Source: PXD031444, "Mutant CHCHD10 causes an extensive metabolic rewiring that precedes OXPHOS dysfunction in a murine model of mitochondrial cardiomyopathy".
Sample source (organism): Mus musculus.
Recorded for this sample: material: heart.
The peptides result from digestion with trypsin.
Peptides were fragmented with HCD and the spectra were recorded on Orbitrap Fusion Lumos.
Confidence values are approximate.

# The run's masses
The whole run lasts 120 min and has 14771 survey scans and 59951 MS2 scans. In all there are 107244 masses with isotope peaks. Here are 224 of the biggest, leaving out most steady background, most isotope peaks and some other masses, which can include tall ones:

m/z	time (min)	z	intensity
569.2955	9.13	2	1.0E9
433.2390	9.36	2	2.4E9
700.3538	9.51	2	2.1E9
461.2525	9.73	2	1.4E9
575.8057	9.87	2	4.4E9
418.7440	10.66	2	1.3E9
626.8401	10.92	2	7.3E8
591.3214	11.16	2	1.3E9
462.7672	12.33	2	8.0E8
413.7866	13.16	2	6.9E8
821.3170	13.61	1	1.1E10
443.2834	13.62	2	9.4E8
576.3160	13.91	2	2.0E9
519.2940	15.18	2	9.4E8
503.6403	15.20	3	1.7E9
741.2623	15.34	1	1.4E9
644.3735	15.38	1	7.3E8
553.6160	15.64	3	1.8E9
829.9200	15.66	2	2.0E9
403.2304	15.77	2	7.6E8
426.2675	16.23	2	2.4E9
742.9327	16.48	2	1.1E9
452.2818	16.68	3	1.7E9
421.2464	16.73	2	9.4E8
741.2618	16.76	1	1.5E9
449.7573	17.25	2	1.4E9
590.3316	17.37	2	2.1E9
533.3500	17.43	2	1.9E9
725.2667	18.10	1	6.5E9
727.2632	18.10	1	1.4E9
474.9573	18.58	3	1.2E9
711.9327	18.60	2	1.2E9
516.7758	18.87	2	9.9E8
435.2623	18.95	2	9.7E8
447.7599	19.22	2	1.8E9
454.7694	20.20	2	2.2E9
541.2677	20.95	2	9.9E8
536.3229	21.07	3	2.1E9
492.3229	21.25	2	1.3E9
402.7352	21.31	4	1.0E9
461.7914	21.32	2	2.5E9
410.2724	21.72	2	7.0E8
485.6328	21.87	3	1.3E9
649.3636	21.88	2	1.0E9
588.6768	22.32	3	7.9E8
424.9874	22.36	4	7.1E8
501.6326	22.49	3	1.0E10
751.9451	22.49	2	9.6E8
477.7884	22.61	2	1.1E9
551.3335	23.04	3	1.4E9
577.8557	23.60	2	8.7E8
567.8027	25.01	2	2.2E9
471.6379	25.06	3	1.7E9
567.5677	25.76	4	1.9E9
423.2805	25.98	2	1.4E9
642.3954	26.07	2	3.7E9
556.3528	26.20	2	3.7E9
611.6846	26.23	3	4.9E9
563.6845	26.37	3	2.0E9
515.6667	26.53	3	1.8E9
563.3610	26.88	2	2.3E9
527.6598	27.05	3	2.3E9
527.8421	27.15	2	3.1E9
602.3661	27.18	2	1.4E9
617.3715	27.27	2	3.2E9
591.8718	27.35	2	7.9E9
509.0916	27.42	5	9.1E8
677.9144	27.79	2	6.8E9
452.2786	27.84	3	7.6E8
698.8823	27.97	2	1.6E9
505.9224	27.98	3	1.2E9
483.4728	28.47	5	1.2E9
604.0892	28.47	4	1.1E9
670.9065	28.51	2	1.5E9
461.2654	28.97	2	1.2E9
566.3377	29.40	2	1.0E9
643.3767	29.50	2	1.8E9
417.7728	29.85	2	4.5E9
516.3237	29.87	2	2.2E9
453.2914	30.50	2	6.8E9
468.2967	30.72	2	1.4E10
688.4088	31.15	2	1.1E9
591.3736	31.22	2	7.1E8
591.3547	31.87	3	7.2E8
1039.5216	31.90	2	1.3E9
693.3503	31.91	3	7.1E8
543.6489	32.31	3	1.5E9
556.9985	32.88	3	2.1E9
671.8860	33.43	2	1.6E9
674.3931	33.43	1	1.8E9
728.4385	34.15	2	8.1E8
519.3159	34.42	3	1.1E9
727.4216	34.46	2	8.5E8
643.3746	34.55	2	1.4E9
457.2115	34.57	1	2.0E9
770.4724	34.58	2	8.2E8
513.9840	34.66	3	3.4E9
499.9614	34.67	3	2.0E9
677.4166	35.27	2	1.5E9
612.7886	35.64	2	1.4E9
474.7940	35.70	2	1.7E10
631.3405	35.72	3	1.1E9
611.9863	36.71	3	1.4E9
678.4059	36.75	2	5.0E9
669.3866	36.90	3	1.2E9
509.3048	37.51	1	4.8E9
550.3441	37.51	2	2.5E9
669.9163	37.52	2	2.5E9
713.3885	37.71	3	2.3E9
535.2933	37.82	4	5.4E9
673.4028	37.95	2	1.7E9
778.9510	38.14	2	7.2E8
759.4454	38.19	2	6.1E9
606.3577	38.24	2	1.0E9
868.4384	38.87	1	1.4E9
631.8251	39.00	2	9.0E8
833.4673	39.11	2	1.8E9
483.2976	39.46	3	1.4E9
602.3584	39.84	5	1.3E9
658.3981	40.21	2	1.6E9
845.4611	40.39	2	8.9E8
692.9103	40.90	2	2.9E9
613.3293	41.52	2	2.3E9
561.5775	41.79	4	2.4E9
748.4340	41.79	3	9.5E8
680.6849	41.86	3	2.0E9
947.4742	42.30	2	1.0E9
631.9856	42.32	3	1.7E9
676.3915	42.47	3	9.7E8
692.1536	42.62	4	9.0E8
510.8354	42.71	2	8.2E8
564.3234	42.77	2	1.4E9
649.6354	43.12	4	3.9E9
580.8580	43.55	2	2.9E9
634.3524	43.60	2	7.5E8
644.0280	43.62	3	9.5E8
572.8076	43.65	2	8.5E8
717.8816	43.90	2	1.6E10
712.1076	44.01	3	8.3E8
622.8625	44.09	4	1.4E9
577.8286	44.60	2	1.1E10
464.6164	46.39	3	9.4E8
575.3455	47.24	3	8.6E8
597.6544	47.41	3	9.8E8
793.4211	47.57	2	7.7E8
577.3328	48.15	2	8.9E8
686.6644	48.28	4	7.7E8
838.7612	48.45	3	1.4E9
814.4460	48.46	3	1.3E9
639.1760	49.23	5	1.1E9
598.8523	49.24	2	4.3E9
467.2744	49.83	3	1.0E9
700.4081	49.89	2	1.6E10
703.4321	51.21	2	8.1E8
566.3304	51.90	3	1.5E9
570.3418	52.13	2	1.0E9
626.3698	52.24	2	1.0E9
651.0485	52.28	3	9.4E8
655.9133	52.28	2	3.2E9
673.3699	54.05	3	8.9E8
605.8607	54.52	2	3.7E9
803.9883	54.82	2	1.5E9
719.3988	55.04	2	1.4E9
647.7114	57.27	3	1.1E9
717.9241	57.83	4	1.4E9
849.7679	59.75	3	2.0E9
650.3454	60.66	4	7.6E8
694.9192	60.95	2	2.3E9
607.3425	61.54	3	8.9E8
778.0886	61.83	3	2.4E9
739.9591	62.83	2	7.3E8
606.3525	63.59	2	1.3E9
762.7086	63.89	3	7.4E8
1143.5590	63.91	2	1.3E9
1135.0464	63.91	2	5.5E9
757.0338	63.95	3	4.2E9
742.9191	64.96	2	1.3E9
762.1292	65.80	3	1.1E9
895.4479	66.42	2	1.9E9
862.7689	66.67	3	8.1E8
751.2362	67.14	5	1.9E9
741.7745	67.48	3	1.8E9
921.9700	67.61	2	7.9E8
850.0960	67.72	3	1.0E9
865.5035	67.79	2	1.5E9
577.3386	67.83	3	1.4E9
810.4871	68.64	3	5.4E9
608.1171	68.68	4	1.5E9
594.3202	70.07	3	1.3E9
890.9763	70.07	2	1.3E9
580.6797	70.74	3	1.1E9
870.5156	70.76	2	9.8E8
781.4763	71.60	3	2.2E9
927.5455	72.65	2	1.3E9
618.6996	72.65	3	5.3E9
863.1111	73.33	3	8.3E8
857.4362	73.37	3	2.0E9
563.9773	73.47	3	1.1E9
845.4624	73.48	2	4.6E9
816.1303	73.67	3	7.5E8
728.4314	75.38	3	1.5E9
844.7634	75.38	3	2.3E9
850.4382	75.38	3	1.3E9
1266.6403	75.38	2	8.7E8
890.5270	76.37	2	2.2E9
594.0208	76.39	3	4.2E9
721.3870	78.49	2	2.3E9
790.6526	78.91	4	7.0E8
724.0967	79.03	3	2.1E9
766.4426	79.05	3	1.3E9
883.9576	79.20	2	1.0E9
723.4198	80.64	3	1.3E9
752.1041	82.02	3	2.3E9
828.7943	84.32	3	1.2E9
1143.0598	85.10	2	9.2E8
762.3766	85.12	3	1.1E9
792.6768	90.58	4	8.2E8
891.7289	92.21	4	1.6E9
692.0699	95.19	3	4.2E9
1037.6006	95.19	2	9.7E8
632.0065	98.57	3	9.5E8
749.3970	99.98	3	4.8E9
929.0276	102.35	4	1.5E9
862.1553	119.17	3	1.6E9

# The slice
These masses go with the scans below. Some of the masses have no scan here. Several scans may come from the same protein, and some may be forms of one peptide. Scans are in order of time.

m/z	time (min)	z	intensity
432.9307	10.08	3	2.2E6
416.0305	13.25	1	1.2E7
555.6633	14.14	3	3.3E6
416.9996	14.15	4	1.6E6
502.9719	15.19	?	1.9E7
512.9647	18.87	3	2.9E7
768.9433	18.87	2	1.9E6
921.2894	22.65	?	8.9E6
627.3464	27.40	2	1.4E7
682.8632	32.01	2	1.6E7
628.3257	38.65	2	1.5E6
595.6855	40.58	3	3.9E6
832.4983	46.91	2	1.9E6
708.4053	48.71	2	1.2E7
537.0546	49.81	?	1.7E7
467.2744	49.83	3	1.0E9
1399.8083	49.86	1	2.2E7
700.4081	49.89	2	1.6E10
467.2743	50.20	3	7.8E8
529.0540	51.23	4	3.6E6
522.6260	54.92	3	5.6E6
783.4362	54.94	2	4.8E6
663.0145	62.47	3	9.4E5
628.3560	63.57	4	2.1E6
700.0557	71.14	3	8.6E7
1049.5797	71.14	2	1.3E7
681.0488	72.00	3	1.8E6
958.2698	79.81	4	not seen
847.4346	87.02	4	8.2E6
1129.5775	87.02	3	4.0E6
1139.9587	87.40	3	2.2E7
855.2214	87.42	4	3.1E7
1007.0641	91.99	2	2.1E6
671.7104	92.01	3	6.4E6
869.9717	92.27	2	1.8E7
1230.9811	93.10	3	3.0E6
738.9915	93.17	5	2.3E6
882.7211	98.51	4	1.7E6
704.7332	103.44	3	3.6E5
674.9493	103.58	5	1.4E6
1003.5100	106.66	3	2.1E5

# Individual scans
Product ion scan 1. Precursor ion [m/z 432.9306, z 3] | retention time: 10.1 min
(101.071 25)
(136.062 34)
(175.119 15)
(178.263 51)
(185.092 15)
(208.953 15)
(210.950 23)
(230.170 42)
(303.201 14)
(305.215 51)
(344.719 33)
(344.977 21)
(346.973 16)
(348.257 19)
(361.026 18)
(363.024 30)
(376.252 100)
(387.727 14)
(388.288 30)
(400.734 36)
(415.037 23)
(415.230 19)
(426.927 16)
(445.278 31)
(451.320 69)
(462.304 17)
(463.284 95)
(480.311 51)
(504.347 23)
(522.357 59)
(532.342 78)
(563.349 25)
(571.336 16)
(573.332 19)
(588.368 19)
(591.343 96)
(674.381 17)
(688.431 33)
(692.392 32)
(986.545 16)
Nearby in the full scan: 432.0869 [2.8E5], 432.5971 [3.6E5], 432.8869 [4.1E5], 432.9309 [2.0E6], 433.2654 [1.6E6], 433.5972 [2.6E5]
Proposed peptides:
1. [TMTpro]-ANTPSAK[TMTpro], probability 95%
Source protein: Frizzled-6 (Fzd6, Q61089)
Ion assignments: 305.22 = whole tag, 344.72 = y4-18(2+), 348.26 = a1, 376.25 = b1, 426.93 = parent-18(3+), 451.32 = y1, 462.30 = a2, 504.35 = y2-18, 522.36 = y2, 563.35 = a3, 573.33 = b3-18, 591.34 = b3, 688.43 = y4-18

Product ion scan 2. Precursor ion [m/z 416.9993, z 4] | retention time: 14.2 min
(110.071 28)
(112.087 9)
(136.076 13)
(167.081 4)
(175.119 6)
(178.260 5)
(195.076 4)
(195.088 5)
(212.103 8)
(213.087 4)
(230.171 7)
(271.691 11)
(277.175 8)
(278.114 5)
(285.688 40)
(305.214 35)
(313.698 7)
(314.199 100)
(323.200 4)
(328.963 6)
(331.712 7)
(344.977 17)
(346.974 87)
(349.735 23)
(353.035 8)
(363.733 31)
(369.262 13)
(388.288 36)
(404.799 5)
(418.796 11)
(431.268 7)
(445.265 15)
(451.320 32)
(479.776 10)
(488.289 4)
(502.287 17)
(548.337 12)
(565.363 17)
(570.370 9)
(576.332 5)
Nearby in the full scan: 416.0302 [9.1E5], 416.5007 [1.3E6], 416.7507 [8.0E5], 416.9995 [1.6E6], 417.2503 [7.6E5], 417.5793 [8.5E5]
Proposed peptides:
1. [TMTpro]-KHGVYNPNK[TMTpro], probability 70%
2. K[TMTpro]HGVYNPNK[TMTpro], probability 25%
Source protein: Malate dehydrogenase, mitochondrial (Mdh2, P08249)
Ion assignments, taking the likeliest candidate: 110.07 = imm H, 136.08 = imm Y, 195.09 = internal-HG, 212.10 = internal-NP, 277.18 = b2-17(2+), 278.11 = internal-YN, 285.69 = b2(2+), 305.21 = whole tag, 314.20 = b3(2+), 323.20 = y3-17(2+), 331.71 = y3(2+), 363.73 = b4(2+), 445.27 = b5(2+), 451.32 = y1, 502.29 = b6(2+), 548.34 = y2-17, 565.36 = y2, 570.37 = b2

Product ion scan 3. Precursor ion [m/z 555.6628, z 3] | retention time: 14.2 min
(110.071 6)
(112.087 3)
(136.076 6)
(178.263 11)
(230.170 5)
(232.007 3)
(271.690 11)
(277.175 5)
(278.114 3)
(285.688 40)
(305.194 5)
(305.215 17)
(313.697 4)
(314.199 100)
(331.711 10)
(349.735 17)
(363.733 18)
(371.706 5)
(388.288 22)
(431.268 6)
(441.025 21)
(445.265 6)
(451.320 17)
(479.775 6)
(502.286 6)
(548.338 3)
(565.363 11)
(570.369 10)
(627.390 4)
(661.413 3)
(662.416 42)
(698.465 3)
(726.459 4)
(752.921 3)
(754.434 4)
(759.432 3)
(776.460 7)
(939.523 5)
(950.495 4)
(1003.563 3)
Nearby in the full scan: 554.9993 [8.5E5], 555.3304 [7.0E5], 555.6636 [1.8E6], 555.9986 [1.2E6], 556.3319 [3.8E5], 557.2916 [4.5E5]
Proposed peptides:
1. [TMTpro]-KHGVYNPNK[TMTpro], probability 80%
2. K[TMTpro]HGVYNPNK[TMTpro], probability 15%
Source protein: Malate dehydrogenase, mitochondrial (Mdh2, P08249)
Ion assignments, taking the likeliest candidate: 110.07 = imm H, 136.08 = imm Y, 277.18 = b2-17(2+), 278.11 = internal-YN, 285.69 = b2(2+), 305.19 = b3-18(2+), 305.22 = whole tag, 314.20 = b3(2+), 331.71 = y3(2+), 363.73 = b4(2+), 445.27 = b5(2+), 451.32 = y1, 502.29 = b6(2+), 548.34 = y2-17, 565.36 = y2, 570.37 = b2, 627.39 = b3, 662.42 = y3, 698.47 = a4, 726.46 = b4, 759.43 = y4-17, 776.46 = y4, 939.52 = y5, 1003.56 = b6

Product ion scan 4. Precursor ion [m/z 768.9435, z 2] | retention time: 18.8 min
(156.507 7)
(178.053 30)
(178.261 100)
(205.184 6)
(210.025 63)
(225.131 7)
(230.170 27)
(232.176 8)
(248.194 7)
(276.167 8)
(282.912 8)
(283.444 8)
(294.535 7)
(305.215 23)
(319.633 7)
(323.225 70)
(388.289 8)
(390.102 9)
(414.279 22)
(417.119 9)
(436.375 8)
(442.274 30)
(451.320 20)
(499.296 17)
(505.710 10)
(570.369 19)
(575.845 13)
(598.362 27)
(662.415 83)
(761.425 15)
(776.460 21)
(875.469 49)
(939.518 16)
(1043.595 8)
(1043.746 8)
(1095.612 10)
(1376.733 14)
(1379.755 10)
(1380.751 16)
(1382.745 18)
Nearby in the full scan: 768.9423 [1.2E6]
Proposed peptides:
1. [TMTpro]-HGVYNPNK[TMTpro], probability 99%
Source protein: Malate dehydrogenase, mitochondrial (Mdh2, P08249)
Ion assignments: 305.22 = whole tag, 414.28 = a1, 442.27 = b1, 451.32 = y1, 499.30 = b2, 570.37 = a3, 598.36 = b3, 662.42 = y3, 761.43 = b4, 776.46 = y4, 875.47 = b5, 939.52 = y5, 1095.61 = y7

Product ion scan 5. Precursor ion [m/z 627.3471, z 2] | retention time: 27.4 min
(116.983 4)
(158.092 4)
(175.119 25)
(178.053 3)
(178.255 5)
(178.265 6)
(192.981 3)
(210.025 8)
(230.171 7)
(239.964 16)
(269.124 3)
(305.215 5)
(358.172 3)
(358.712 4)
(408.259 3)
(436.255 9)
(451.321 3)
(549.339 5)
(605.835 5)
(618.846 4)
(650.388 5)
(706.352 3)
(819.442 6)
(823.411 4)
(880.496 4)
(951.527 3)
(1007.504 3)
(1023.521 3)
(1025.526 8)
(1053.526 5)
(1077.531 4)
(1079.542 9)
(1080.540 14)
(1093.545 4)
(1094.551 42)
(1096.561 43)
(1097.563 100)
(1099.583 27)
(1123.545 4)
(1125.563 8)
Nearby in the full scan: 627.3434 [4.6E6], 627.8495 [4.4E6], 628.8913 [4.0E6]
Proposed peptides:
1. [TMTpro]-MLTTQAER, probability 35%
Source protein: Myosin regulatory light chain 2, ventricular/cardiac muscle isoform (Myl2, P51667), if the peptide is right
Ion assignments: 158.09 = y1-17, 175.12 = y1, 305.22 = whole tag, 358.17 = y3-17, 408.26 = a1, 436.26 = b1, 549.34 = b2, 650.39 = b3

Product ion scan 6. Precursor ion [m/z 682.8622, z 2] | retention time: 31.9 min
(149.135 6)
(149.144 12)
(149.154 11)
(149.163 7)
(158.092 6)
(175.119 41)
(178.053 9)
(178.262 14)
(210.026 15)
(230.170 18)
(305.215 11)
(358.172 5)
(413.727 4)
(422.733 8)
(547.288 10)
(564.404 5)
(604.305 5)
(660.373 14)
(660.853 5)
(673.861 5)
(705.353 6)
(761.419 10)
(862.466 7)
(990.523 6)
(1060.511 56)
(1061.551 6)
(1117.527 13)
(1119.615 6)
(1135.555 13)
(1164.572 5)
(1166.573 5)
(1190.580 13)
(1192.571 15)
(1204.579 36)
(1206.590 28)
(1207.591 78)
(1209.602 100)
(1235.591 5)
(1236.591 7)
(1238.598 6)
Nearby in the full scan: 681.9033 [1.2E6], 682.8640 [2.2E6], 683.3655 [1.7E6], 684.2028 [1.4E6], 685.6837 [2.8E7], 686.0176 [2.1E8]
Proposed peptides:
1. [TMTpro]-E[Dehydrated]MLTTQAER, probability 85%
Source protein: Myosin regulatory light chain 2, ventricular/cardiac muscle isoform (Myl2, P51667)
Ion assignments: 158.09 = y1-17, 175.12 = y1, 305.22 = whole tag, 358.17 = y3-17, 547.29 = b2, 604.31 = y5, 660.37 = b3, 673.86 = parent-18(2+), 705.35 = y6, 761.42 = b4, 862.47 = b5, 990.52 = b6

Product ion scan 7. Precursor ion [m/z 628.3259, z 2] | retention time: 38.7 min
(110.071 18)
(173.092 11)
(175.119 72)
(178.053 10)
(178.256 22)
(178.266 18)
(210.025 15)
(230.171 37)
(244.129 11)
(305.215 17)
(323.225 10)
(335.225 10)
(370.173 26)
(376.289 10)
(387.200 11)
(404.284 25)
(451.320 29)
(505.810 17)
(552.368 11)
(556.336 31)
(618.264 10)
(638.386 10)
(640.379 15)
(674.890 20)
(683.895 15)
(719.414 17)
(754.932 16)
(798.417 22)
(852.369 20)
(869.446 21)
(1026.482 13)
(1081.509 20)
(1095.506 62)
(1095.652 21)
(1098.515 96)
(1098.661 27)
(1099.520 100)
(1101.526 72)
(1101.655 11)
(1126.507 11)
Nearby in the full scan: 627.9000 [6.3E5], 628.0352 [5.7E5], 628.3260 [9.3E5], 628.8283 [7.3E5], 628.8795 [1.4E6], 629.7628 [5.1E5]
Proposed peptides:
1. [TMTpro]-VSFC[Carbamidomethyl]APDR, probability 99%
Source protein: Protein numb homolog (Numb, Q9QZS3) (or a close relative)
Ion assignments: 175.12 = y1, 305.22 = whole tag, 370.17 = y3-17, 376.29 = a1, 387.20 = y3, 404.28 = b1, 618.26 = y5, 638.39 = b3, 798.42 = b4, 852.37 = y7, 869.45 = b5

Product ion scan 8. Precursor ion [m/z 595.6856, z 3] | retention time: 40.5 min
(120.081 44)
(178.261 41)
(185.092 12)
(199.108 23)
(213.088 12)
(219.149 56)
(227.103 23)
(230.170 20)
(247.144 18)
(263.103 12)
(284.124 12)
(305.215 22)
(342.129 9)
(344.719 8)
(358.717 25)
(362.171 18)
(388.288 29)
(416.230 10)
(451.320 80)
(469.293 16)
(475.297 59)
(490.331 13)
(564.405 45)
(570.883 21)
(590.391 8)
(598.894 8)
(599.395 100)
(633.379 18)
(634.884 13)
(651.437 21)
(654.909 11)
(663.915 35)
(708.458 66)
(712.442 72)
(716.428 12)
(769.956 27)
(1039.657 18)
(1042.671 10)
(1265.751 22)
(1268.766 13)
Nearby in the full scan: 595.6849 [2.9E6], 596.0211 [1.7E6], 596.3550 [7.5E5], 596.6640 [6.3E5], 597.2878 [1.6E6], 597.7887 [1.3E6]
Proposed peptides:
1. VFDPEGK[TMTpro]GSLK[TMTpro], probability 99%
Source protein: Myosin regulatory light chain 2, ventricular/cardiac muscle isoform (Myl2, P51667)
Ion assignments: 120.08 = imm F, 185.09 = internal-DP-28, 199.11 = internal-PE-28, 213.09 = internal-DP, 219.15 = a2, 227.10 = internal-PE, 247.14 = b2, 263.10 = internal-FD, 284.12 = internal-PEG, 305.22 = whole tag, 342.13 = internal-DPE, 362.17 = b3, 451.32 = y1, 475.30 = y8(3+), 490.33 = internal-GK[TMTpro], 564.41 = y2, 570.88 = y5(2+), 590.39 = y6-18(2+), 599.40 = y6(2+), 651.44 = y3, 654.91 = y7-18(2+), 663.92 = y7(2+), 708.46 = y4, 712.44 = y8(2+), 716.43 = internal-PEGK[TMTpro], 769.96 = y9(2+)

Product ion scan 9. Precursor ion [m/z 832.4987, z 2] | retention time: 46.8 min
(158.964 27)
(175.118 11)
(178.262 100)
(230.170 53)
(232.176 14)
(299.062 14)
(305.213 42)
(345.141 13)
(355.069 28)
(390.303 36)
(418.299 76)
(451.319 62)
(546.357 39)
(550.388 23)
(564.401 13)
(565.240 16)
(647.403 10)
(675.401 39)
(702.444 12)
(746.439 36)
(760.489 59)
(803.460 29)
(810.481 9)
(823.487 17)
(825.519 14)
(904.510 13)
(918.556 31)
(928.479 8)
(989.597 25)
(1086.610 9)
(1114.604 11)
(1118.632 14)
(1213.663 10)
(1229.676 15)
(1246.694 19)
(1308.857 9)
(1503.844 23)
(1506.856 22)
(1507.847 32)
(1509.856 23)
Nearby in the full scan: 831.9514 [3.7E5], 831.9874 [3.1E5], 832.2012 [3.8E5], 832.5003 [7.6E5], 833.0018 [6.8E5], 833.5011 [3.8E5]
Proposed peptides:
1. [TMTpro]-IQEAGTE[Dehydrated]VVK[TMTpro], probability 85%
Source protein: Malate dehydrogenase, mitochondrial (Mdh2, P08249)
Ion assignments: 305.21 = whole tag, 390.30 = a1, 418.30 = b1, 451.32 = y1, 546.36 = b2, 550.39 = y2, 647.40 = a3, 675.40 = b3, 746.44 = b4, 760.49 = y4, 803.46 = b5, 823.49 = parent-18(2+), 904.51 = b6, 918.56 = y6, 989.60 = y7, 1086.61 = a8, 1114.60 = b8, 1118.63 = y8, 1213.66 = b9, 1229.68 = y9-17, 1246.69 = y9

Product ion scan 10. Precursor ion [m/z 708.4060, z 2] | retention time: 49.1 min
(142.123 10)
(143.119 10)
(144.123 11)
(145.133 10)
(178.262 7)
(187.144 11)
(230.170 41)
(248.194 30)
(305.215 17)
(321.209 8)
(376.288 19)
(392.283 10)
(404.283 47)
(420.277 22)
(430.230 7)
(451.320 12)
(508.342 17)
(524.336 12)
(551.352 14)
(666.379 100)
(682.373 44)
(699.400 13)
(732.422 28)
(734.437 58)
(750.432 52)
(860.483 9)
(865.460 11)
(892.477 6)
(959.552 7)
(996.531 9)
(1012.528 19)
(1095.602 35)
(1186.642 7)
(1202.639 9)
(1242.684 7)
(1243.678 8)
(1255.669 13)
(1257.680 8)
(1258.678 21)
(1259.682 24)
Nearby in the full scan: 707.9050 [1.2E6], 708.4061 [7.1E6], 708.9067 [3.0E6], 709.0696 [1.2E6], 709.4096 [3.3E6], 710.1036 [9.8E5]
Proposed peptides:
1. [TMTpro]-VFDP[Oxidation]EGK[TMTpro], probability 55%
Source protein: Myosin regulatory light chain 2, ventricular/cardiac muscle isoform (Myl2, P51667), if the peptide is right
Ion assignments: 305.22 = whole tag, 376.29 = a1, 404.28 = b1, 451.32 = y1, 508.34 = y2, 551.35 = b2, 666.38 = b3, 699.40 = parent-18(2+), 732.42 = y4-18, 750.43 = y4, 865.46 = y5, 1012.53 = y6

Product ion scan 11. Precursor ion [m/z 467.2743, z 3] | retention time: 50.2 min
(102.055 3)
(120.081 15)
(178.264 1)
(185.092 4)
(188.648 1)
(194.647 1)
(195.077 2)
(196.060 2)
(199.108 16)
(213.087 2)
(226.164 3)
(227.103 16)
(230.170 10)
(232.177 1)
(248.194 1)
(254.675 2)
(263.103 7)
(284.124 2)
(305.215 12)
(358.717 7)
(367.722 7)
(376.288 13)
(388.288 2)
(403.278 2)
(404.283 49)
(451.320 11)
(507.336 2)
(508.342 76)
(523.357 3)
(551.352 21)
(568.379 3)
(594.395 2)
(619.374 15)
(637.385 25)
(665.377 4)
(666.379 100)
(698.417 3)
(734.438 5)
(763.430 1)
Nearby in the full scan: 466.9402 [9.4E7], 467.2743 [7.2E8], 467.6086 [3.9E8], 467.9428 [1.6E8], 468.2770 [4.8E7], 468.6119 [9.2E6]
Proposed peptides:
1. [TMTpro]-VFDPEGK[TMTpro], probability 99%
Source protein: Myosin regulatory light chain 2, ventricular/cardiac muscle isoform (Myl2, P51667)
Ion assignments: 102.06 = imm E, 120.08 = imm F, 185.09 = internal-DP-28, 199.11 = internal-PE-28, 213.09 = internal-DP, 226.16 = y1(2+), 227.10 = internal-PE, 254.68 = y2(2+), 263.10 = internal-FD, 284.12 = internal-PEG, 305.22 = whole tag, 358.72 = y4-18(2+), 367.72 = y4(2+), 376.29 = a1, 404.28 = b1, 451.32 = y1, 508.34 = y2, 523.36 = a2, 551.35 = b2, 619.37 = y3-18, 637.39 = y3, 666.38 = b3, 734.44 = y4, 763.43 = b4

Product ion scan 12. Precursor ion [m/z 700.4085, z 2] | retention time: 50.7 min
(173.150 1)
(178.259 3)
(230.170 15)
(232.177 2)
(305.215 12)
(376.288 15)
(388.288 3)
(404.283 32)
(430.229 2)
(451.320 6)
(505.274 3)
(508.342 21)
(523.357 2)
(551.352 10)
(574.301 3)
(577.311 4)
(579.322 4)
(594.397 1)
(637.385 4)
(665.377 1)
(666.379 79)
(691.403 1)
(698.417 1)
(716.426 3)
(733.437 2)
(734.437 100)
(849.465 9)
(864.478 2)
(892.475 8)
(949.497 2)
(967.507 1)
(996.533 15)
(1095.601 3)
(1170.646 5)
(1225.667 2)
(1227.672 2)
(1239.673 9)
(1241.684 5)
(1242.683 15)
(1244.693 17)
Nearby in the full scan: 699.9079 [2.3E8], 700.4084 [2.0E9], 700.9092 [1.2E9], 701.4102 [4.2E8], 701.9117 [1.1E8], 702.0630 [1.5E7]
Same neutral mass as scan 11, at another charge. Recurring here: scan 11's b1, b2, b3, y1, y2, y3 and y4.
Proposed peptides:
1. [TMTpro]-VFDPEGK[TMTpro], probability 99%
Source protein: Myosin regulatory light chain 2, ventricular/cardiac muscle isoform (Myl2, P51667)
Ion assignments: 305.22 = whole tag, 376.29 = a1, 404.28 = b1, 451.32 = y1, 508.34 = y2, 523.36 = a2, 551.35 = b2, 637.39 = y3, 666.38 = b3, 691.40 = parent-18(2+), 716.43 = y4-18, 734.44 = y4, 849.47 = y5, 864.48 = a5, 892.48 = b5, 949.50 = b6, 996.53 = y6

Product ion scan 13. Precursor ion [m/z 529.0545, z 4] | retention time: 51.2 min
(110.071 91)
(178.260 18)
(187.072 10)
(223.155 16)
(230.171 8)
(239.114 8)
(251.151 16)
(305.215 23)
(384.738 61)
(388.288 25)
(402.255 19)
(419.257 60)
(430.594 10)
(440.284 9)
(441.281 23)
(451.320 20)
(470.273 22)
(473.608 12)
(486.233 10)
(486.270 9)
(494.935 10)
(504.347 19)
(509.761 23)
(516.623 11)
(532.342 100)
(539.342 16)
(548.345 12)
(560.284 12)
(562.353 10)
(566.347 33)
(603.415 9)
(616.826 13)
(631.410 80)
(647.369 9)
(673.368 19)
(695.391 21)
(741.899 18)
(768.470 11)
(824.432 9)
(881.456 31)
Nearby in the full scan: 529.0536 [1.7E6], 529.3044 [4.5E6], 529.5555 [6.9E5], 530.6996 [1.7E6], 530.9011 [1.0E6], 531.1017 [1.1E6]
Proposed peptides:
1. [TMTpro]-NLVHIITHGEEK[TMTpro]D, probability 99%
Source protein: Myosin regulatory light chain 2, ventricular/cardiac muscle isoform (Myl2, P51667)
Ion assignments: 110.07 = imm H, 187.07 = internal-GE, 223.16 = internal-HI-28, 239.11 = internal-TH, 251.15 = internal-HI, 305.22 = whole tag, 384.74 = b4(2+), 419.26 = b1, 430.59 = b9(3+), 441.28 = b5(2+), 473.61 = b10(3+), 494.94 = y10(3+), 504.35 = a2, 509.76 = y6(2+), 516.62 = b11(3+), 532.34 = b2, 539.34 = b7-18(2+), 548.35 = b7(2+), 560.28 = y7(2+), 562.35 = internal-EK[TMTpro], 566.35 = y2, 603.42 = a3, 616.83 = y8(2+), 631.41 = b3, 673.37 = y9(2+), 695.39 = y3, 741.90 = y10(2+), 768.47 = b4, 824.43 = y4, 881.46 = y5

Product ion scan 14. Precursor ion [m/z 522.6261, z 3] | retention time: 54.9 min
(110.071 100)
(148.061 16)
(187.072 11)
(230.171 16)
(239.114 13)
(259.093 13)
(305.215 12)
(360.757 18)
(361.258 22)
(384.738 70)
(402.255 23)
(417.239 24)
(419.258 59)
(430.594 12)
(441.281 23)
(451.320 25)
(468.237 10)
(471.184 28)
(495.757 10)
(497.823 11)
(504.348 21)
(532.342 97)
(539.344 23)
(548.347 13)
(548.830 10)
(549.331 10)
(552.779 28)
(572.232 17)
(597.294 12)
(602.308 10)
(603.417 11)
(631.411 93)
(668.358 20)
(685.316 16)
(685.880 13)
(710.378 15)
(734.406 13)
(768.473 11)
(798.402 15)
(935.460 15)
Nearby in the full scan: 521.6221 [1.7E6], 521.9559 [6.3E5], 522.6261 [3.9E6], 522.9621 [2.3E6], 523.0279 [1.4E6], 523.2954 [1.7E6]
Relative to scan 13, this peptide measures about 547.33 Da lighter. Shared peaks include that scan's b1, b2, b3, b4, b4(2+), b5(2+) and b7(2+). Moved by the same mass, divided by the ion's charge: that scan's y3 to 148.06 (y1 here), y10(2+) to 468.24 (y8(2+) here).
Proposed peptides:
1. [TMTpro]-NLVHIITHGEE, probability 99%
Source protein: Myosin regulatory light chain 2, ventricular/cardiac muscle isoform (Myl2, P51667)
Ion assignments: 110.07 = imm H, 148.06 = y1, 187.07 = internal-GE, 239.11 = internal-TH, 259.09 = y2-18, 305.22 = whole tag, 384.74 = b4(2+), 419.26 = b1, 441.28 = b5(2+), 468.24 = y8(2+), 471.18 = y4, 497.82 = b6(2+), 504.35 = a2, 532.34 = b2, 539.34 = b7-18(2+), 548.35 = b7(2+), 572.23 = y5, 603.42 = a3, 631.41 = b3, 685.32 = y6, 768.47 = b4, 798.40 = y7, 935.46 = y8

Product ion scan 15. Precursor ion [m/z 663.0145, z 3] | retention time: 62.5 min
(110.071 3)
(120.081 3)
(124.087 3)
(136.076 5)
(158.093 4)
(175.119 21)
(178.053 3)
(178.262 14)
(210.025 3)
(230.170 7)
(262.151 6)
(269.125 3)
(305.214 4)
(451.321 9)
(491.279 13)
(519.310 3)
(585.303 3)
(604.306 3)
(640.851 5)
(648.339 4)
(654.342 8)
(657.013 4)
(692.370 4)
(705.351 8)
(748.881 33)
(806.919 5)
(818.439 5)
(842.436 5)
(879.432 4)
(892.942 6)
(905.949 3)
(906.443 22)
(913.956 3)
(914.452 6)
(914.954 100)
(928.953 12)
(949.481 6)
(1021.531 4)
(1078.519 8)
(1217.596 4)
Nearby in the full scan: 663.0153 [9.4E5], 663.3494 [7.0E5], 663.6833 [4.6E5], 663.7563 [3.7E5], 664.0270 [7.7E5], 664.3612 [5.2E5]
Relative to scan 6, this peptide measures about 622.31 Da heavier. Shared peaks include that scan's y1, y5 and y6.
Proposed peptides:
1. [TMTpro]-ADYVREMLTTQAER, probability 99%
Source protein: Myosin regulatory light chain 2, ventricular/cardiac muscle isoform (Myl2, P51667)
Ion assignments: 136.08 = imm Y, 158.09 = y1-17, 175.12 = y1, 305.21 = whole tag, 491.28 = b2, 585.30 = b7(2+), 604.31 = y5, 654.34 = b3, 657.01 = parent-18(3+), 692.37 = b9(2+), 705.35 = y6, 748.88 = y12(2+), 806.92 = b11(2+), 818.44 = y7, 842.44 = b12(2+), 949.48 = y8, 1021.53 = b6-17, 1078.52 = y9, 1217.60 = y10-17

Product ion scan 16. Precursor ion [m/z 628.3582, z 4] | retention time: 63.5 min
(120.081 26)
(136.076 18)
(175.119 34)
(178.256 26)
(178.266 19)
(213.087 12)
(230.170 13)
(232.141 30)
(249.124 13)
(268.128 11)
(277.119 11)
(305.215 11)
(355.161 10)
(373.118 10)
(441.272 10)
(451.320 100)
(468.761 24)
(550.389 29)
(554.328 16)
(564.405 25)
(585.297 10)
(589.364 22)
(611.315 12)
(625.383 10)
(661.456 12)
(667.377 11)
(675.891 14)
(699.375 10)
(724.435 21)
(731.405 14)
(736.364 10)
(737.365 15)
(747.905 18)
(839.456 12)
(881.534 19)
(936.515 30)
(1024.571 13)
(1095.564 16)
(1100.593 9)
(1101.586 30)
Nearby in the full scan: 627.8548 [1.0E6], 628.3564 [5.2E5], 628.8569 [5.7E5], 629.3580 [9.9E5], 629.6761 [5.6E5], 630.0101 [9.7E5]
Proposed peptides:
1. ANVK[TMTpro]GYLGPEQLPDC[Carbamidomethyl]LK[TMTpro], probability 99%
Source protein: Malate dehydrogenase, mitochondrial (Mdh2, P08249)
Ion assignments: 136.08 = imm Y, 268.13 = b3-17, 305.22 = whole tag, 355.16 = internal-PEQ, 373.12 = internal-PDC[Carbamidomethyl], 451.32 = y1, 468.76 = y5(2+), 554.33 = b8(2+), 564.41 = y2, 667.38 = b10(2+), 724.44 = y3, 731.41 = b11(2+), 839.46 = y4, 936.52 = y5

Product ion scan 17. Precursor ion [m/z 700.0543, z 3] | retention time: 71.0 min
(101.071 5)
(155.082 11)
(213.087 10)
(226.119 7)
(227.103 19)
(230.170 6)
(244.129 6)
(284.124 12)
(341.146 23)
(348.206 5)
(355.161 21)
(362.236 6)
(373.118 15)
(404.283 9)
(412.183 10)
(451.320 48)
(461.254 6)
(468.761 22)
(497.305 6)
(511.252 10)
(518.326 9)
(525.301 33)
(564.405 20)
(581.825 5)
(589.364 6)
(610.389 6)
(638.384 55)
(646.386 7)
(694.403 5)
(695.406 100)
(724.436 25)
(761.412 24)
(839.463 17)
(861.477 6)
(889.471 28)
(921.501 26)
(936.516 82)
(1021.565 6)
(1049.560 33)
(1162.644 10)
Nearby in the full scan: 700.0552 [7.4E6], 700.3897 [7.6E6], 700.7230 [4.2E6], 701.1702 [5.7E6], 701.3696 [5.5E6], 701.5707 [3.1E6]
Compared with scan 16, this peptide measures about 412.26 Da lighter. Shared peaks include scan 16's y1, y2, y3, y4, y5 and y5(2+).
Proposed peptides:
1. [TMTpro]-GYLGPEQLPDC[Carbamidomethyl]LK[TMTpro], probability 99%
Source protein: Malate dehydrogenase, mitochondrial (Mdh2, P08249)
Ion assignments: 101.07 = imm Q, 155.08 = internal-GP, 213.09 = internal-PD, 227.10 = internal-PE, 284.12 = internal-GPE, 355.16 = internal-PEQ, 362.24 = b1, 373.12 = internal-PDC[Carbamidomethyl], 412.18 = internal-GPEQ, 451.32 = y1, 468.76 = y5(2+), 497.31 = a2, 525.30 = b2, 564.41 = y2, 610.39 = a3, 638.38 = b3, 695.41 = b4, 724.44 = y3, 839.46 = y4, 921.50 = b6, 936.52 = y5, 1021.57 = a7, 1049.56 = b7, 1162.64 = b8

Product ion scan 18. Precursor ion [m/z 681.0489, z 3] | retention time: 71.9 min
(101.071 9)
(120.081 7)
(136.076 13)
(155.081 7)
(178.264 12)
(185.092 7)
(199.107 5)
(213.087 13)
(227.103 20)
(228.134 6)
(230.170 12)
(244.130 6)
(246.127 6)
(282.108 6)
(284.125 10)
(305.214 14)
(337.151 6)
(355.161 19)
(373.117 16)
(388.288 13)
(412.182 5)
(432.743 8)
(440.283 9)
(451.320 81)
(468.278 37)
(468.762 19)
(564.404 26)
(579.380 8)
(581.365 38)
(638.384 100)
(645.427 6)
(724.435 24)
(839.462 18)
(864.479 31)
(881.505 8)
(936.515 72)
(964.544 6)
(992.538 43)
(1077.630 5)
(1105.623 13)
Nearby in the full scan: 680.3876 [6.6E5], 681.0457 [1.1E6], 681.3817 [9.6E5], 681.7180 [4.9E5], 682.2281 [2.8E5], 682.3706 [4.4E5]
Relative to scan 17, the neutral mass is about 57.02 Da lighter. The peaks in common include scan 17's y1, y2, y3, y4, y5 and y5(2+). Moved by the same mass: scan 17's b2 to 468.28 (b1 here), b3 to 581.37 (b2 here), b4 to 638.38 (b3 here), b6 to 864.48 (b5 here), b7 to 992.54 (b6 here).
Proposed peptides:
1. [TMTpro]-YLGPEQLPDC[Carbamidomethyl]LK[TMTpro], probability 99%
Source protein: Malate dehydrogenase, mitochondrial (Mdh2, P08249)
Ion assignments: 101.07 = imm Q, 136.08 = imm Y, 155.08 = internal-GP, 185.09 = internal-PD-28, 199.11 = internal-PE-28, 213.09 = internal-PD, 227.10 = internal-PE, 284.13 = internal-GPE, 305.21 = whole tag, 337.15 = internal-PEQ-18, 355.16 = internal-PEQ, 373.12 = internal-PDC[Carbamidomethyl], 412.18 = internal-GPEQ, 440.28 = a1, 451.32 = y1, 468.28 = b1, 468.76 = y5(2+), 564.40 = y2, 581.37 = b2, 638.38 = b3, 724.44 = y3, 839.46 = y4, 864.48 = b5, 936.52 = y5, 964.54 = a6, 992.54 = b6, 1077.63 = a7, 1105.62 = b7

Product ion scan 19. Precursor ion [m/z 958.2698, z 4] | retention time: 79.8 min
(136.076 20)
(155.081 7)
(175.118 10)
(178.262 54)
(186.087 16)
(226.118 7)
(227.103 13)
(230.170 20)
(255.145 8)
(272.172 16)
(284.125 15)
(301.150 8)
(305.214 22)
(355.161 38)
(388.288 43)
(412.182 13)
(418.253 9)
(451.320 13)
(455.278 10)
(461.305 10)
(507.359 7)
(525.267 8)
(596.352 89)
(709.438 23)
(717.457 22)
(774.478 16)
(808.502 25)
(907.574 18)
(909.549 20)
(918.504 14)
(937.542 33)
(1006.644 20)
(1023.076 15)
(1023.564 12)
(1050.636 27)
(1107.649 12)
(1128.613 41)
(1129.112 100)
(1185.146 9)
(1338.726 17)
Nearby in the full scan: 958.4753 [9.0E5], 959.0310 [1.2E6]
Proposed peptides:
1. ANVK[TMTpro]GYLGPEQLPDC[Carbamidomethyl]LK[TMTpro]GC[Carbamidomethyl]DVVVIPAGVPR, probability 90%
Source protein: Malate dehydrogenase, mitochondrial (Mdh2, P08249)
Ion assignments: 136.08 = imm Y, 155.08 = internal-GP, 175.12 = y1, 186.09 = b2, 226.12 = internal-PAG, 227.10 = internal-PE, 255.15 = y2-17, 272.17 = y2, 284.13 = internal-GPE, 305.21 = whole tag, 355.16 = internal-PEQ, 412.18 = internal-GPEQ, 596.35 = y6, 709.44 = y7, 717.46 = b4, 774.48 = b5, 808.50 = y8, 907.57 = y9, 909.55 = a6, 918.50 = internal-PDC[Carbamidomethyl]LK[TMTpro], 937.54 = b6, 1006.64 = y10, 1050.64 = b7, 1107.65 = b8, 1128.61 = y18(2+), 1129.11 = y18(2+) iso1, 1185.15 = y19(2+), 1338.73 = y13

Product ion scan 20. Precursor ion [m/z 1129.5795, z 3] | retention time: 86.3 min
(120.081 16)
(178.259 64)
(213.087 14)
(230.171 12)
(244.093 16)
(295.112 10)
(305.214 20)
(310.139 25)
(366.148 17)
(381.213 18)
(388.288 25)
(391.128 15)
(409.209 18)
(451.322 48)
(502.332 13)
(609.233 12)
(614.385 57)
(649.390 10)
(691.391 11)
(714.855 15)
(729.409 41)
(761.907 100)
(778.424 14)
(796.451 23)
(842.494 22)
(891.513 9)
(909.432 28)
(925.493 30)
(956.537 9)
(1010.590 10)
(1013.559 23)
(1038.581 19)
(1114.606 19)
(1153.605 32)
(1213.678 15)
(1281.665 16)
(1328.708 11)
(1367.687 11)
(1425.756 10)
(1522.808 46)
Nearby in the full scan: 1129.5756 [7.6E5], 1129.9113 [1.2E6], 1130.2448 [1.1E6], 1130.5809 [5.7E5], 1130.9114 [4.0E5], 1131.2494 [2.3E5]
Proposed peptides:
1. FSK[TMTpro]EEIDQM[Oxidation]FAAFPPDVTGNLDYK[TMTpro], probability 99%
Source protein: Myosin regulatory light chain 2, ventricular/cardiac muscle isoform (Myl2, P51667)
Ion assignments: 120.08 = imm F, 213.09 = internal-PD, 244.09 = internal-DQ, 295.11 = internal-M[Oxidation]F, 305.21 = whole tag, 310.14 = internal-PPD, 366.15 = internal-M[Oxidation]FA, 391.13 = internal-DQM[Oxidation], 409.21 = internal-PPDV, 451.32 = y1, 614.39 = y2, 691.39 = internal-K[TMTpro]EE, 714.86 = b9(2+), 729.41 = y3, 761.91 = y11(2+), 778.42 = internal-SK[TMTpro]EE, 796.45 = b4, 842.49 = y4, 925.49 = b5, 956.54 = y5, 1010.59 = a6, 1013.56 = y6, 1038.58 = b6, 1114.61 = y7, 1153.61 = b7, 1213.68 = y8, 1281.67 = b8, 1328.71 = y9, 1425.76 = y10, 1522.81 = y11

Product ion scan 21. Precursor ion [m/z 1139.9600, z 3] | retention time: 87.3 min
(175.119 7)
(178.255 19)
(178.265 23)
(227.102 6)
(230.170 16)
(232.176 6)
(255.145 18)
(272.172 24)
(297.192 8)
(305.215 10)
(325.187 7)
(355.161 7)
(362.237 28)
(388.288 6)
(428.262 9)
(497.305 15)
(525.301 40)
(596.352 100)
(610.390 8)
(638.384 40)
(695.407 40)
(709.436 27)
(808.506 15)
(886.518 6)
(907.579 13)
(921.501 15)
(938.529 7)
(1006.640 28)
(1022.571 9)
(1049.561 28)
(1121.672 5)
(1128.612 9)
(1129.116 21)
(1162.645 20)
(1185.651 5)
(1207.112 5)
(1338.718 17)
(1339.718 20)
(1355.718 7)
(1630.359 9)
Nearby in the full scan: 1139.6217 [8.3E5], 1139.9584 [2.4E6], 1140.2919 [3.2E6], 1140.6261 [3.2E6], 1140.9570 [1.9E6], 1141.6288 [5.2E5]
Compared with scan 19, the neutral mass is about 412.19 Da lighter. Shared peaks include scan 19's y2, y6, y7, y8, y9, y10, y13 and y18(2+).
Proposed peptides:
1. [TMTpro]-GYLGPEQLPDC[Carbamidomethyl]LK[TMTpro]GC[Carbamidomethyl]DVVVIPAGVPR, probability 99%
Source protein: Malate dehydrogenase, mitochondrial (Mdh2, P08249)
Ion assignments: 175.12 = y1, 227.10 = internal-PE, 255.15 = y2-17, 272.17 = y2, 305.22 = whole tag, 325.19 = internal-PAGV, 355.16 = internal-PEQ, 362.24 = b1, 428.26 = y4, 497.31 = a2, 525.30 = b2, 596.35 = y6, 610.39 = a3, 638.38 = b3, 695.41 = b4, 709.44 = y7, 808.51 = y8, 907.58 = y9, 921.50 = b6, 1006.64 = y10, 1022.57 = y16(2+), 1049.56 = b7, 1121.67 = y11, 1128.61 = y18(2+), 1129.12 = y18(2+) iso1, 1162.65 = b8, 1338.72 = y13, 1339.72 = y13 iso1

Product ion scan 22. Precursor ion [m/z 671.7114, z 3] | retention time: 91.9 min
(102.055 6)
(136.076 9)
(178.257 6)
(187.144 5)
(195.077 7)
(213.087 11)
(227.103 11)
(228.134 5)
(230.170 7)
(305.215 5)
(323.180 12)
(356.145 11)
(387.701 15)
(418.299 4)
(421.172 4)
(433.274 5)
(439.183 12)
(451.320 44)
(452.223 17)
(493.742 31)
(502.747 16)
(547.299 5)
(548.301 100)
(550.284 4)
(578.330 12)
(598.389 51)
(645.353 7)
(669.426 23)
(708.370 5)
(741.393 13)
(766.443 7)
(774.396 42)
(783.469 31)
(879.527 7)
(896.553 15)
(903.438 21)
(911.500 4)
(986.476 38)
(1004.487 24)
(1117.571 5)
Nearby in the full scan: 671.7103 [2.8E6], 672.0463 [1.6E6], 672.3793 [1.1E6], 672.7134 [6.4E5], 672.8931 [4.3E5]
Proposed peptides:
1. [TMTpro]-GADPEETILNAFK[TMTpro], probability 99%
Source protein: Myosin regulatory light chain 2, ventricular/cardiac muscle isoform (Myl2, P51667)
Ion assignments: 102.06 = imm E, 213.09 = internal-DP, 227.10 = internal-PE, 228.13 = internal-LN, 305.22 = whole tag, 356.15 = internal-PEE, 433.27 = b2, 451.32 = y1, 548.30 = b3, 598.39 = y2, 645.35 = b4, 669.43 = y3, 766.44 = y4-17, 774.40 = b5, 783.47 = y4, 879.53 = y5-17, 896.55 = y5, 903.44 = b6, 986.48 = b7-18, 1004.49 = b7, 1117.57 = b8

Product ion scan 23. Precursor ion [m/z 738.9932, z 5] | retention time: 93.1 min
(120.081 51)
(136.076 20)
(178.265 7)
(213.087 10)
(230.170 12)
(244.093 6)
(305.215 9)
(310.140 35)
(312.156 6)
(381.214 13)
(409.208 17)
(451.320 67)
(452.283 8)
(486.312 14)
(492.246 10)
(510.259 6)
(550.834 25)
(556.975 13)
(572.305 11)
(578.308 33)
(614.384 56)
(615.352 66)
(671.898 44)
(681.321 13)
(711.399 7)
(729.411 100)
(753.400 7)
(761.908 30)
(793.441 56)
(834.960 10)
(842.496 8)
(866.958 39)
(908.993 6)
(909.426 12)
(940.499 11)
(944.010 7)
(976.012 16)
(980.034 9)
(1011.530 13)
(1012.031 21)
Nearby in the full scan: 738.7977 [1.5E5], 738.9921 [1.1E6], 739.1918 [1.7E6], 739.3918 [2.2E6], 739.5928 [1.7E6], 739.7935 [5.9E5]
Relative to scan 20, the neutral mass is about 304.21 Da heavier. The peaks in common include scan 20's y1, y2, y3, y4 and y11(2+). Moved by the same mass, divided by the ion's charge: that scan's b9(2+) to 866.96.
Proposed peptides:
1. [TMTpro]-FSK[TMTpro]EEIDQM[Oxidation]FAAFPPDVTGNLDYK[TMTpro], probability 99%
Source protein: Myosin regulatory light chain 2, ventricular/cardiac muscle isoform (Myl2, P51667)
Ion assignments: 120.08 = imm F, 136.08 = imm Y, 213.09 = internal-PD, 244.09 = internal-DQ, 305.22 = whole tag, 310.14 = internal-PPD, 312.16 = internal-PDV, 409.21 = internal-PPDV, 451.32 = y1, 452.28 = b1, 486.31 = b3(2+), 510.26 = internal-PPDVT, 550.83 = b4(2+), 614.38 = y2, 615.35 = b5(2+), 671.90 = b6(2+), 711.40 = y3-18, 729.41 = y3, 753.40 = y11-17(2+), 761.91 = y11(2+), 793.44 = b8(2+), 842.50 = y4, 866.96 = b9(2+), 940.50 = b10(2+), 976.01 = b11(2+), 1011.53 = b12(2+), 1012.03 = b12(2+) iso1

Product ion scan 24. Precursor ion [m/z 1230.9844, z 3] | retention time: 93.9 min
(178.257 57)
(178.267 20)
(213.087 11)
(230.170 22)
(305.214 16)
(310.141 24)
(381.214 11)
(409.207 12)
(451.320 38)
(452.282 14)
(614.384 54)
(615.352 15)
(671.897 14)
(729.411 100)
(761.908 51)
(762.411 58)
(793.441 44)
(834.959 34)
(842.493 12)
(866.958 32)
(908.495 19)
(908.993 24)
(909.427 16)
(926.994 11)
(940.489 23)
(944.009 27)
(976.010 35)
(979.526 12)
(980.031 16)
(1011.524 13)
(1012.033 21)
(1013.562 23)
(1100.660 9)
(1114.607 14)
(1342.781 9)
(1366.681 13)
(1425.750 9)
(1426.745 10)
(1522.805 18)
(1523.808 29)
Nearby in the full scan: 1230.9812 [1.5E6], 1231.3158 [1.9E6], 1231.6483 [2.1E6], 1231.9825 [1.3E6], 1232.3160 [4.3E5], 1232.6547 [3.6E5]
Same neutral mass as scan 23, at another charge. Shared peaks include scan 23's b10(2+), b11(2+), b12(2+), y1, y2, y3, y4 and y11(2+).
Proposed peptides:
1. [TMTpro]-FSK[TMTpro]EEIDQM[Oxidation]FAAFPPDVTGNLDYK[TMTpro], probability 99%
Source protein: Myosin regulatory light chain 2, ventricular/cardiac muscle isoform (Myl2, P51667)
Ion assignments: 213.09 = internal-PD, 305.21 = whole tag, 310.14 = internal-PPD, 409.21 = internal-PPDV, 451.32 = y1, 452.28 = b1, 614.38 = y2, 615.35 = b5(2+), 671.90 = b6(2+), 729.41 = y3, 761.91 = y11(2+), 762.41 = y11(2+) iso1, 793.44 = b8(2+), 842.49 = y4, 866.96 = b9(2+), 940.49 = b10(2+), 976.01 = b11(2+), 1011.52 = b12(2+), 1012.03 = b12(2+) iso1, 1013.56 = y6, 1100.66 = b4, 1114.61 = y7, 1342.78 = b6, 1425.75 = y10, 1426.75 = y10 iso1, 1522.81 = y11, 1523.81 = y11 iso1

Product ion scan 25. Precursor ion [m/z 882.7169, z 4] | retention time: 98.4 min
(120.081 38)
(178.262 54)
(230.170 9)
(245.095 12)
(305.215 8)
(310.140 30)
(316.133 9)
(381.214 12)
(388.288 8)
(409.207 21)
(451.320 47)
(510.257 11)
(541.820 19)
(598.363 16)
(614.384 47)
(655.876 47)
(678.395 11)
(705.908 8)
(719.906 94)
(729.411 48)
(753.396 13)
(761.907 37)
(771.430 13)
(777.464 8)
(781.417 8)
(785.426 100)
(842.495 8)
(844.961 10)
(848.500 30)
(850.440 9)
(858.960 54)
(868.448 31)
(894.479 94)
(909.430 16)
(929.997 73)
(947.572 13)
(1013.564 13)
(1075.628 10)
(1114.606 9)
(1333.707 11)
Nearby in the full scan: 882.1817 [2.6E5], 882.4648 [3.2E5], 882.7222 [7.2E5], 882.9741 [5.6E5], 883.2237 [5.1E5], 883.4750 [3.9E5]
Compared with scan 20, the neutral mass is about 141.12 Da heavier. The peaks in common include that scan's y1, y2, y3, y4, y6, y7 and y11(2+). Moved by the same mass, divided by the ion's charge: that scan's b9(2+) to 785.43 (b8(2+) here).
Proposed peptides:
1. [TMTpro]-SK[TMTpro]EEIDQMFAAFPPDVTGNLDYK[TMTpro], probability 99%
Source protein: Myosin regulatory light chain 2, ventricular/cardiac muscle isoform (Myl2, P51667)
Ion assignments: 120.08 = imm F, 305.22 = whole tag, 310.14 = internal-PPD, 409.21 = internal-PPDV, 451.32 = y1, 510.26 = internal-PPDVT, 541.82 = b4(2+), 598.36 = b5(2+), 614.38 = y2, 655.88 = b6(2+), 719.91 = b7(2+), 729.41 = y3, 753.40 = y11-17(2+), 761.91 = y11(2+), 785.43 = b8(2+), 842.50 = y4, 850.44 = b9-17(2+), 858.96 = b9(2+), 894.48 = b10(2+), 930.00 = b11(2+), 1013.56 = y6, 1114.61 = y7

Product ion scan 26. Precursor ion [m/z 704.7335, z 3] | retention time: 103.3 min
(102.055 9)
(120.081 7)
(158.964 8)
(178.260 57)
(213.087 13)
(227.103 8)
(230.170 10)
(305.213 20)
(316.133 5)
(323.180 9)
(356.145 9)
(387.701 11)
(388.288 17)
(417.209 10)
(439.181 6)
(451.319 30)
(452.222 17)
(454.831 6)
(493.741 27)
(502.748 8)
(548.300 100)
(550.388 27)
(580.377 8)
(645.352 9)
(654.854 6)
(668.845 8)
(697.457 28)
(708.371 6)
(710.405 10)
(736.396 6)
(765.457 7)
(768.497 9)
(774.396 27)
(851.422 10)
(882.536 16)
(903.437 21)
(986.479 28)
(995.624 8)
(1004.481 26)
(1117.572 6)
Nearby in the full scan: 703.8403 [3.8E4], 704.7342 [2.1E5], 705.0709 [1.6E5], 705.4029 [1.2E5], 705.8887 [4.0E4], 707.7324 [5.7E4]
Relative to scan 22, the neutral mass is about 99.07 Da heavier. The peaks in common include scan 22's b3, b4, b5, b6, b7 and b8. Shifted by that mass: that scan's y1 to 550.39 (y2 here), y2 to 697.46 (y3 here), y3 to 768.50 (y4 here), y4 to 882.54 (y5 here), y5 to 995.62 (y6 here).
Proposed peptides:
1. [TMTpro]-GADPEETILNAFK[TMTpro]V, probability 99%
Source protein: Myosin regulatory light chain 2, ventricular/cardiac muscle isoform (Myl2, P51667)
Ion assignments: 102.06 = imm E, 120.08 = imm F, 213.09 = internal-DP, 227.10 = internal-PE, 305.21 = whole tag, 356.15 = internal-PEE, 548.30 = b3, 550.39 = y2, 580.38 = internal-FK[TMTpro], 645.35 = b4, 697.46 = y3, 765.46 = internal-NAFK[TMTpro], 768.50 = y4, 774.40 = b5, 882.54 = y5, 903.44 = b6, 986.48 = b7-18, 995.62 = y6, 1004.48 = b7, 1117.57 = b8

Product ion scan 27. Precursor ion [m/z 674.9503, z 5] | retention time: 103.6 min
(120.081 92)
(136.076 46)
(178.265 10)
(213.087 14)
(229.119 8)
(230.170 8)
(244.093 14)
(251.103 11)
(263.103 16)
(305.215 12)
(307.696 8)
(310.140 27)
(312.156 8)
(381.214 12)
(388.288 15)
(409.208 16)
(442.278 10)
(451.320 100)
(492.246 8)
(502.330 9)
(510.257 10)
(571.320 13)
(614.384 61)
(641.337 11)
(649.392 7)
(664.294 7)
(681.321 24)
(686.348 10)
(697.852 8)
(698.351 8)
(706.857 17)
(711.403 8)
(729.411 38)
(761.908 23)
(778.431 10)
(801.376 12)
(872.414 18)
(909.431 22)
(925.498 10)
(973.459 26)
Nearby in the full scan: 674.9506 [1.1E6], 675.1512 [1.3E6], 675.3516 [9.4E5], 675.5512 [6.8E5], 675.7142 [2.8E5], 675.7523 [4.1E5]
Compared with scan 20, the neutral mass is about 16.00 Da lighter. The peaks in common include scan 20's b5, y1, y2, y3 and y11(2+). Shifted by that mass, divided by the ion's charge: scan 20's b9(2+) to 706.86.
Proposed peptides:
1. FSK[TMTpro]EEIDQMFAAFPPDVTGNLDYK[TMTpro], probability 90%
Source protein: Myosin regulatory light chain 2, ventricular/cardiac muscle isoform (Myl2, P51667)
Ion assignments: 120.08 = imm F, 136.08 = imm Y, 213.09 = internal-PD, 229.12 = internal-ID, 244.09 = internal-DQ, 305.22 = whole tag, 307.70 = y2(2+), 310.14 = internal-PPD, 312.16 = internal-PDV, 409.21 = internal-PPDV, 451.32 = y1, 510.26 = internal-PPDVT, 614.38 = y2, 641.34 = b8(2+), 697.85 = b9-18(2+), 698.35 = b9-18(2+) iso1, 706.86 = b9(2+), 711.40 = y3-18, 729.41 = y3, 761.91 = y11(2+), 778.43 = internal-SK[TMTpro]EE, 925.50 = b5

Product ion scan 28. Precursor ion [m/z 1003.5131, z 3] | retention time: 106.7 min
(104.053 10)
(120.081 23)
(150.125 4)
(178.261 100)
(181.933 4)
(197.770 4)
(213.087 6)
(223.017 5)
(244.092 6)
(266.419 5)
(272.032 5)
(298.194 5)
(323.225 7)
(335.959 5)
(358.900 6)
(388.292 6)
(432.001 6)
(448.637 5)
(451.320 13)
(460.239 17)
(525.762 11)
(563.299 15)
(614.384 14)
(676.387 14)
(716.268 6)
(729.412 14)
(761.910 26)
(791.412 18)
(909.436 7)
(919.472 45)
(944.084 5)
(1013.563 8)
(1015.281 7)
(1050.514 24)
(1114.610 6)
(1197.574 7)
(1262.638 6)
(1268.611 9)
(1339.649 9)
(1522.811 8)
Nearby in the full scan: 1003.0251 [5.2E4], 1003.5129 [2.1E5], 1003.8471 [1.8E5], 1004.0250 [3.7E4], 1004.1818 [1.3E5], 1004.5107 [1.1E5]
Against scan 27, the neutral mass is about 362.20 Da lighter. Recurring here: that scan's y1, y2, y3 and y11(2+). Shifted by that mass: scan 27's b5 to 563.30 (b2 here).
Proposed peptides:
1. [TMTpro]-EEIDQMFAAFPPDVTGNLDYK[TMTpro], probability 99%
Source protein: Myosin regulatory light chain 2, ventricular/cardiac muscle isoform (Myl2, P51667)
Ion assignments: 104.05 = imm M, 120.08 = imm F, 213.09 = internal-PD, 244.09 = internal-DQ, 451.32 = y1, 563.30 = b2, 614.38 = y2, 676.39 = b3, 729.41 = y3, 761.91 = y11(2+), 791.41 = b4, 919.47 = b5, 1013.56 = y6, 1050.51 = b6, 1114.61 = y7, 1197.57 = b7, 1268.61 = b8, 1339.65 = b9, 1522.81 = y11

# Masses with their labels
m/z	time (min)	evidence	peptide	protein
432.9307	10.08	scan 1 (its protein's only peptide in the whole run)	[TMTpro]-ANTPSAK[TMTpro]	Fzd6 (rests on one peptide)
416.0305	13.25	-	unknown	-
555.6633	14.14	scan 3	[TMTpro]-KHGVYNPNK[TMTpro] (site uncertain)	Mdh2
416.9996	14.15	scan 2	[TMTpro]-KHGVYNPNK[TMTpro] (site uncertain)	Mdh2
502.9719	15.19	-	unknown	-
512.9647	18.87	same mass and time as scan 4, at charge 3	[TMTpro]-HGVYNPNK[TMTpro]	Mdh2
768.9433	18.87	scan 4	[TMTpro]-HGVYNPNK[TMTpro]	Mdh2
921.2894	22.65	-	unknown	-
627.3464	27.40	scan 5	[TMTpro]-MLTTQAER (only a guess)	Myl2, if the peptide is right
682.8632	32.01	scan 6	[TMTpro]-E[Dehydrated]MLTTQAER	Myl2
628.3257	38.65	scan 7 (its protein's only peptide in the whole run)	[TMTpro]-VSFC[Carbamidomethyl]APDR	Numb (or a close relative) (rests on one peptide)
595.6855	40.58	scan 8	VFDPEGK[TMTpro]GSLK[TMTpro]	Myl2
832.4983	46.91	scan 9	[TMTpro]-IQEAGTE[Dehydrated]VVK[TMTpro]	Mdh2
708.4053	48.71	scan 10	[TMTpro]-VFDP[Oxidation]EGK[TMTpro] (uncertain)	Myl2, if the peptide is right
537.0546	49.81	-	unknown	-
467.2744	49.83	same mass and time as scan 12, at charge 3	[TMTpro]-VFDPEGK[TMTpro]	Myl2
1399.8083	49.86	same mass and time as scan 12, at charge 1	[TMTpro]-VFDPEGK[TMTpro]	Myl2
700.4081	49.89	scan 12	[TMTpro]-VFDPEGK[TMTpro]	Myl2
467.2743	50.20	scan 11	[TMTpro]-VFDPEGK[TMTpro]	Myl2
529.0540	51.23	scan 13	[TMTpro]-NLVHIITHGEEK[TMTpro]D	Myl2
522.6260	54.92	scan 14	[TMTpro]-NLVHIITHGEE	Myl2
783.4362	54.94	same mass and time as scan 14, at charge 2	[TMTpro]-NLVHIITHGEE	Myl2
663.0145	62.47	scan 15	[TMTpro]-ADYVREMLTTQAER	Myl2
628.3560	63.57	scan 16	ANVK[TMTpro]GYLGPEQLPDC[Carbamidomethyl]LK[TMTpro]	Mdh2
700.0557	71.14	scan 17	[TMTpro]-GYLGPEQLPDC[Carbamidomethyl]LK[TMTpro]	Mdh2
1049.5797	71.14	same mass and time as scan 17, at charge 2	[TMTpro]-GYLGPEQLPDC[Carbamidomethyl]LK[TMTpro]	Mdh2
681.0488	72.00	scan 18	[TMTpro]-YLGPEQLPDC[Carbamidomethyl]LK[TMTpro]	Mdh2
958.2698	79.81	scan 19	ANVK[TMTpro]GYLGPEQLPDC[Carbamidomethyl]LK[TMTpro]GC[Carbamidomethyl]DVVVIPAGVPR	Mdh2
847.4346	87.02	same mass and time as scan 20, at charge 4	FSK[TMTpro]EEIDQM[Oxidation]FAAFPPDVTGNLDYK[TMTpro]	Myl2
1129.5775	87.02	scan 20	FSK[TMTpro]EEIDQM[Oxidation]FAAFPPDVTGNLDYK[TMTpro]	Myl2
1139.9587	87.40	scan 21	[TMTpro]-GYLGPEQLPDC[Carbamidomethyl]LK[TMTpro]GC[Carbamidomethyl]DVVVIPAGVPR	Mdh2
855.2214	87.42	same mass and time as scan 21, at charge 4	[TMTpro]-GYLGPEQLPDC[Carbamidomethyl]LK[TMTpro]GC[Carbamidomethyl]DVVVIPAGVPR	Mdh2
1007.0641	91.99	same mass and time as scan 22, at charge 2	[TMTpro]-GADPEETILNAFK[TMTpro]	Myl2
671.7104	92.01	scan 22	[TMTpro]-GADPEETILNAFK[TMTpro]	Myl2
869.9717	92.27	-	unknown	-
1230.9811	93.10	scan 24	[TMTpro]-FSK[TMTpro]EEIDQM[Oxidation]FAAFPPDVTGNLDYK[TMTpro]	Myl2
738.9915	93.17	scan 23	[TMTpro]-FSK[TMTpro]EEIDQM[Oxidation]FAAFPPDVTGNLDYK[TMTpro]	Myl2
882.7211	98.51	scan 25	[TMTpro]-SK[TMTpro]EEIDQMFAAFPPDVTGNLDYK[TMTpro]	Myl2
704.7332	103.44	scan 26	[TMTpro]-GADPEETILNAFK[TMTpro]V	Myl2
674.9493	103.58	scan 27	FSK[TMTpro]EEIDQMFAAFPPDVTGNLDYK[TMTpro]	Myl2
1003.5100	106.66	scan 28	[TMTpro]-EEIDQMFAAFPPDVTGNLDYK[TMTpro]	Myl2

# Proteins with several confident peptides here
- Scans 2, 3, 4, 9, 16, 17, 18, 19 and 21: 8 peptides of Malate dehydrogenase, mitochondrial (Mdh2, P08249). These scans cover residues 75-104, 157-165 and 230-239 of its 338 residues.
- Scans 6, 8, 11, 12, 13, 14, 15, 20, 22, 23, 24, 25, 26, 27 and 28: 11 peptides of Myosin regulatory light chain 2, ventricular/cardiac muscle isoform (Myl2, P51667). These scans cover residues 92-166 of its 166 residues. Scans 5 and 10 may belong here too.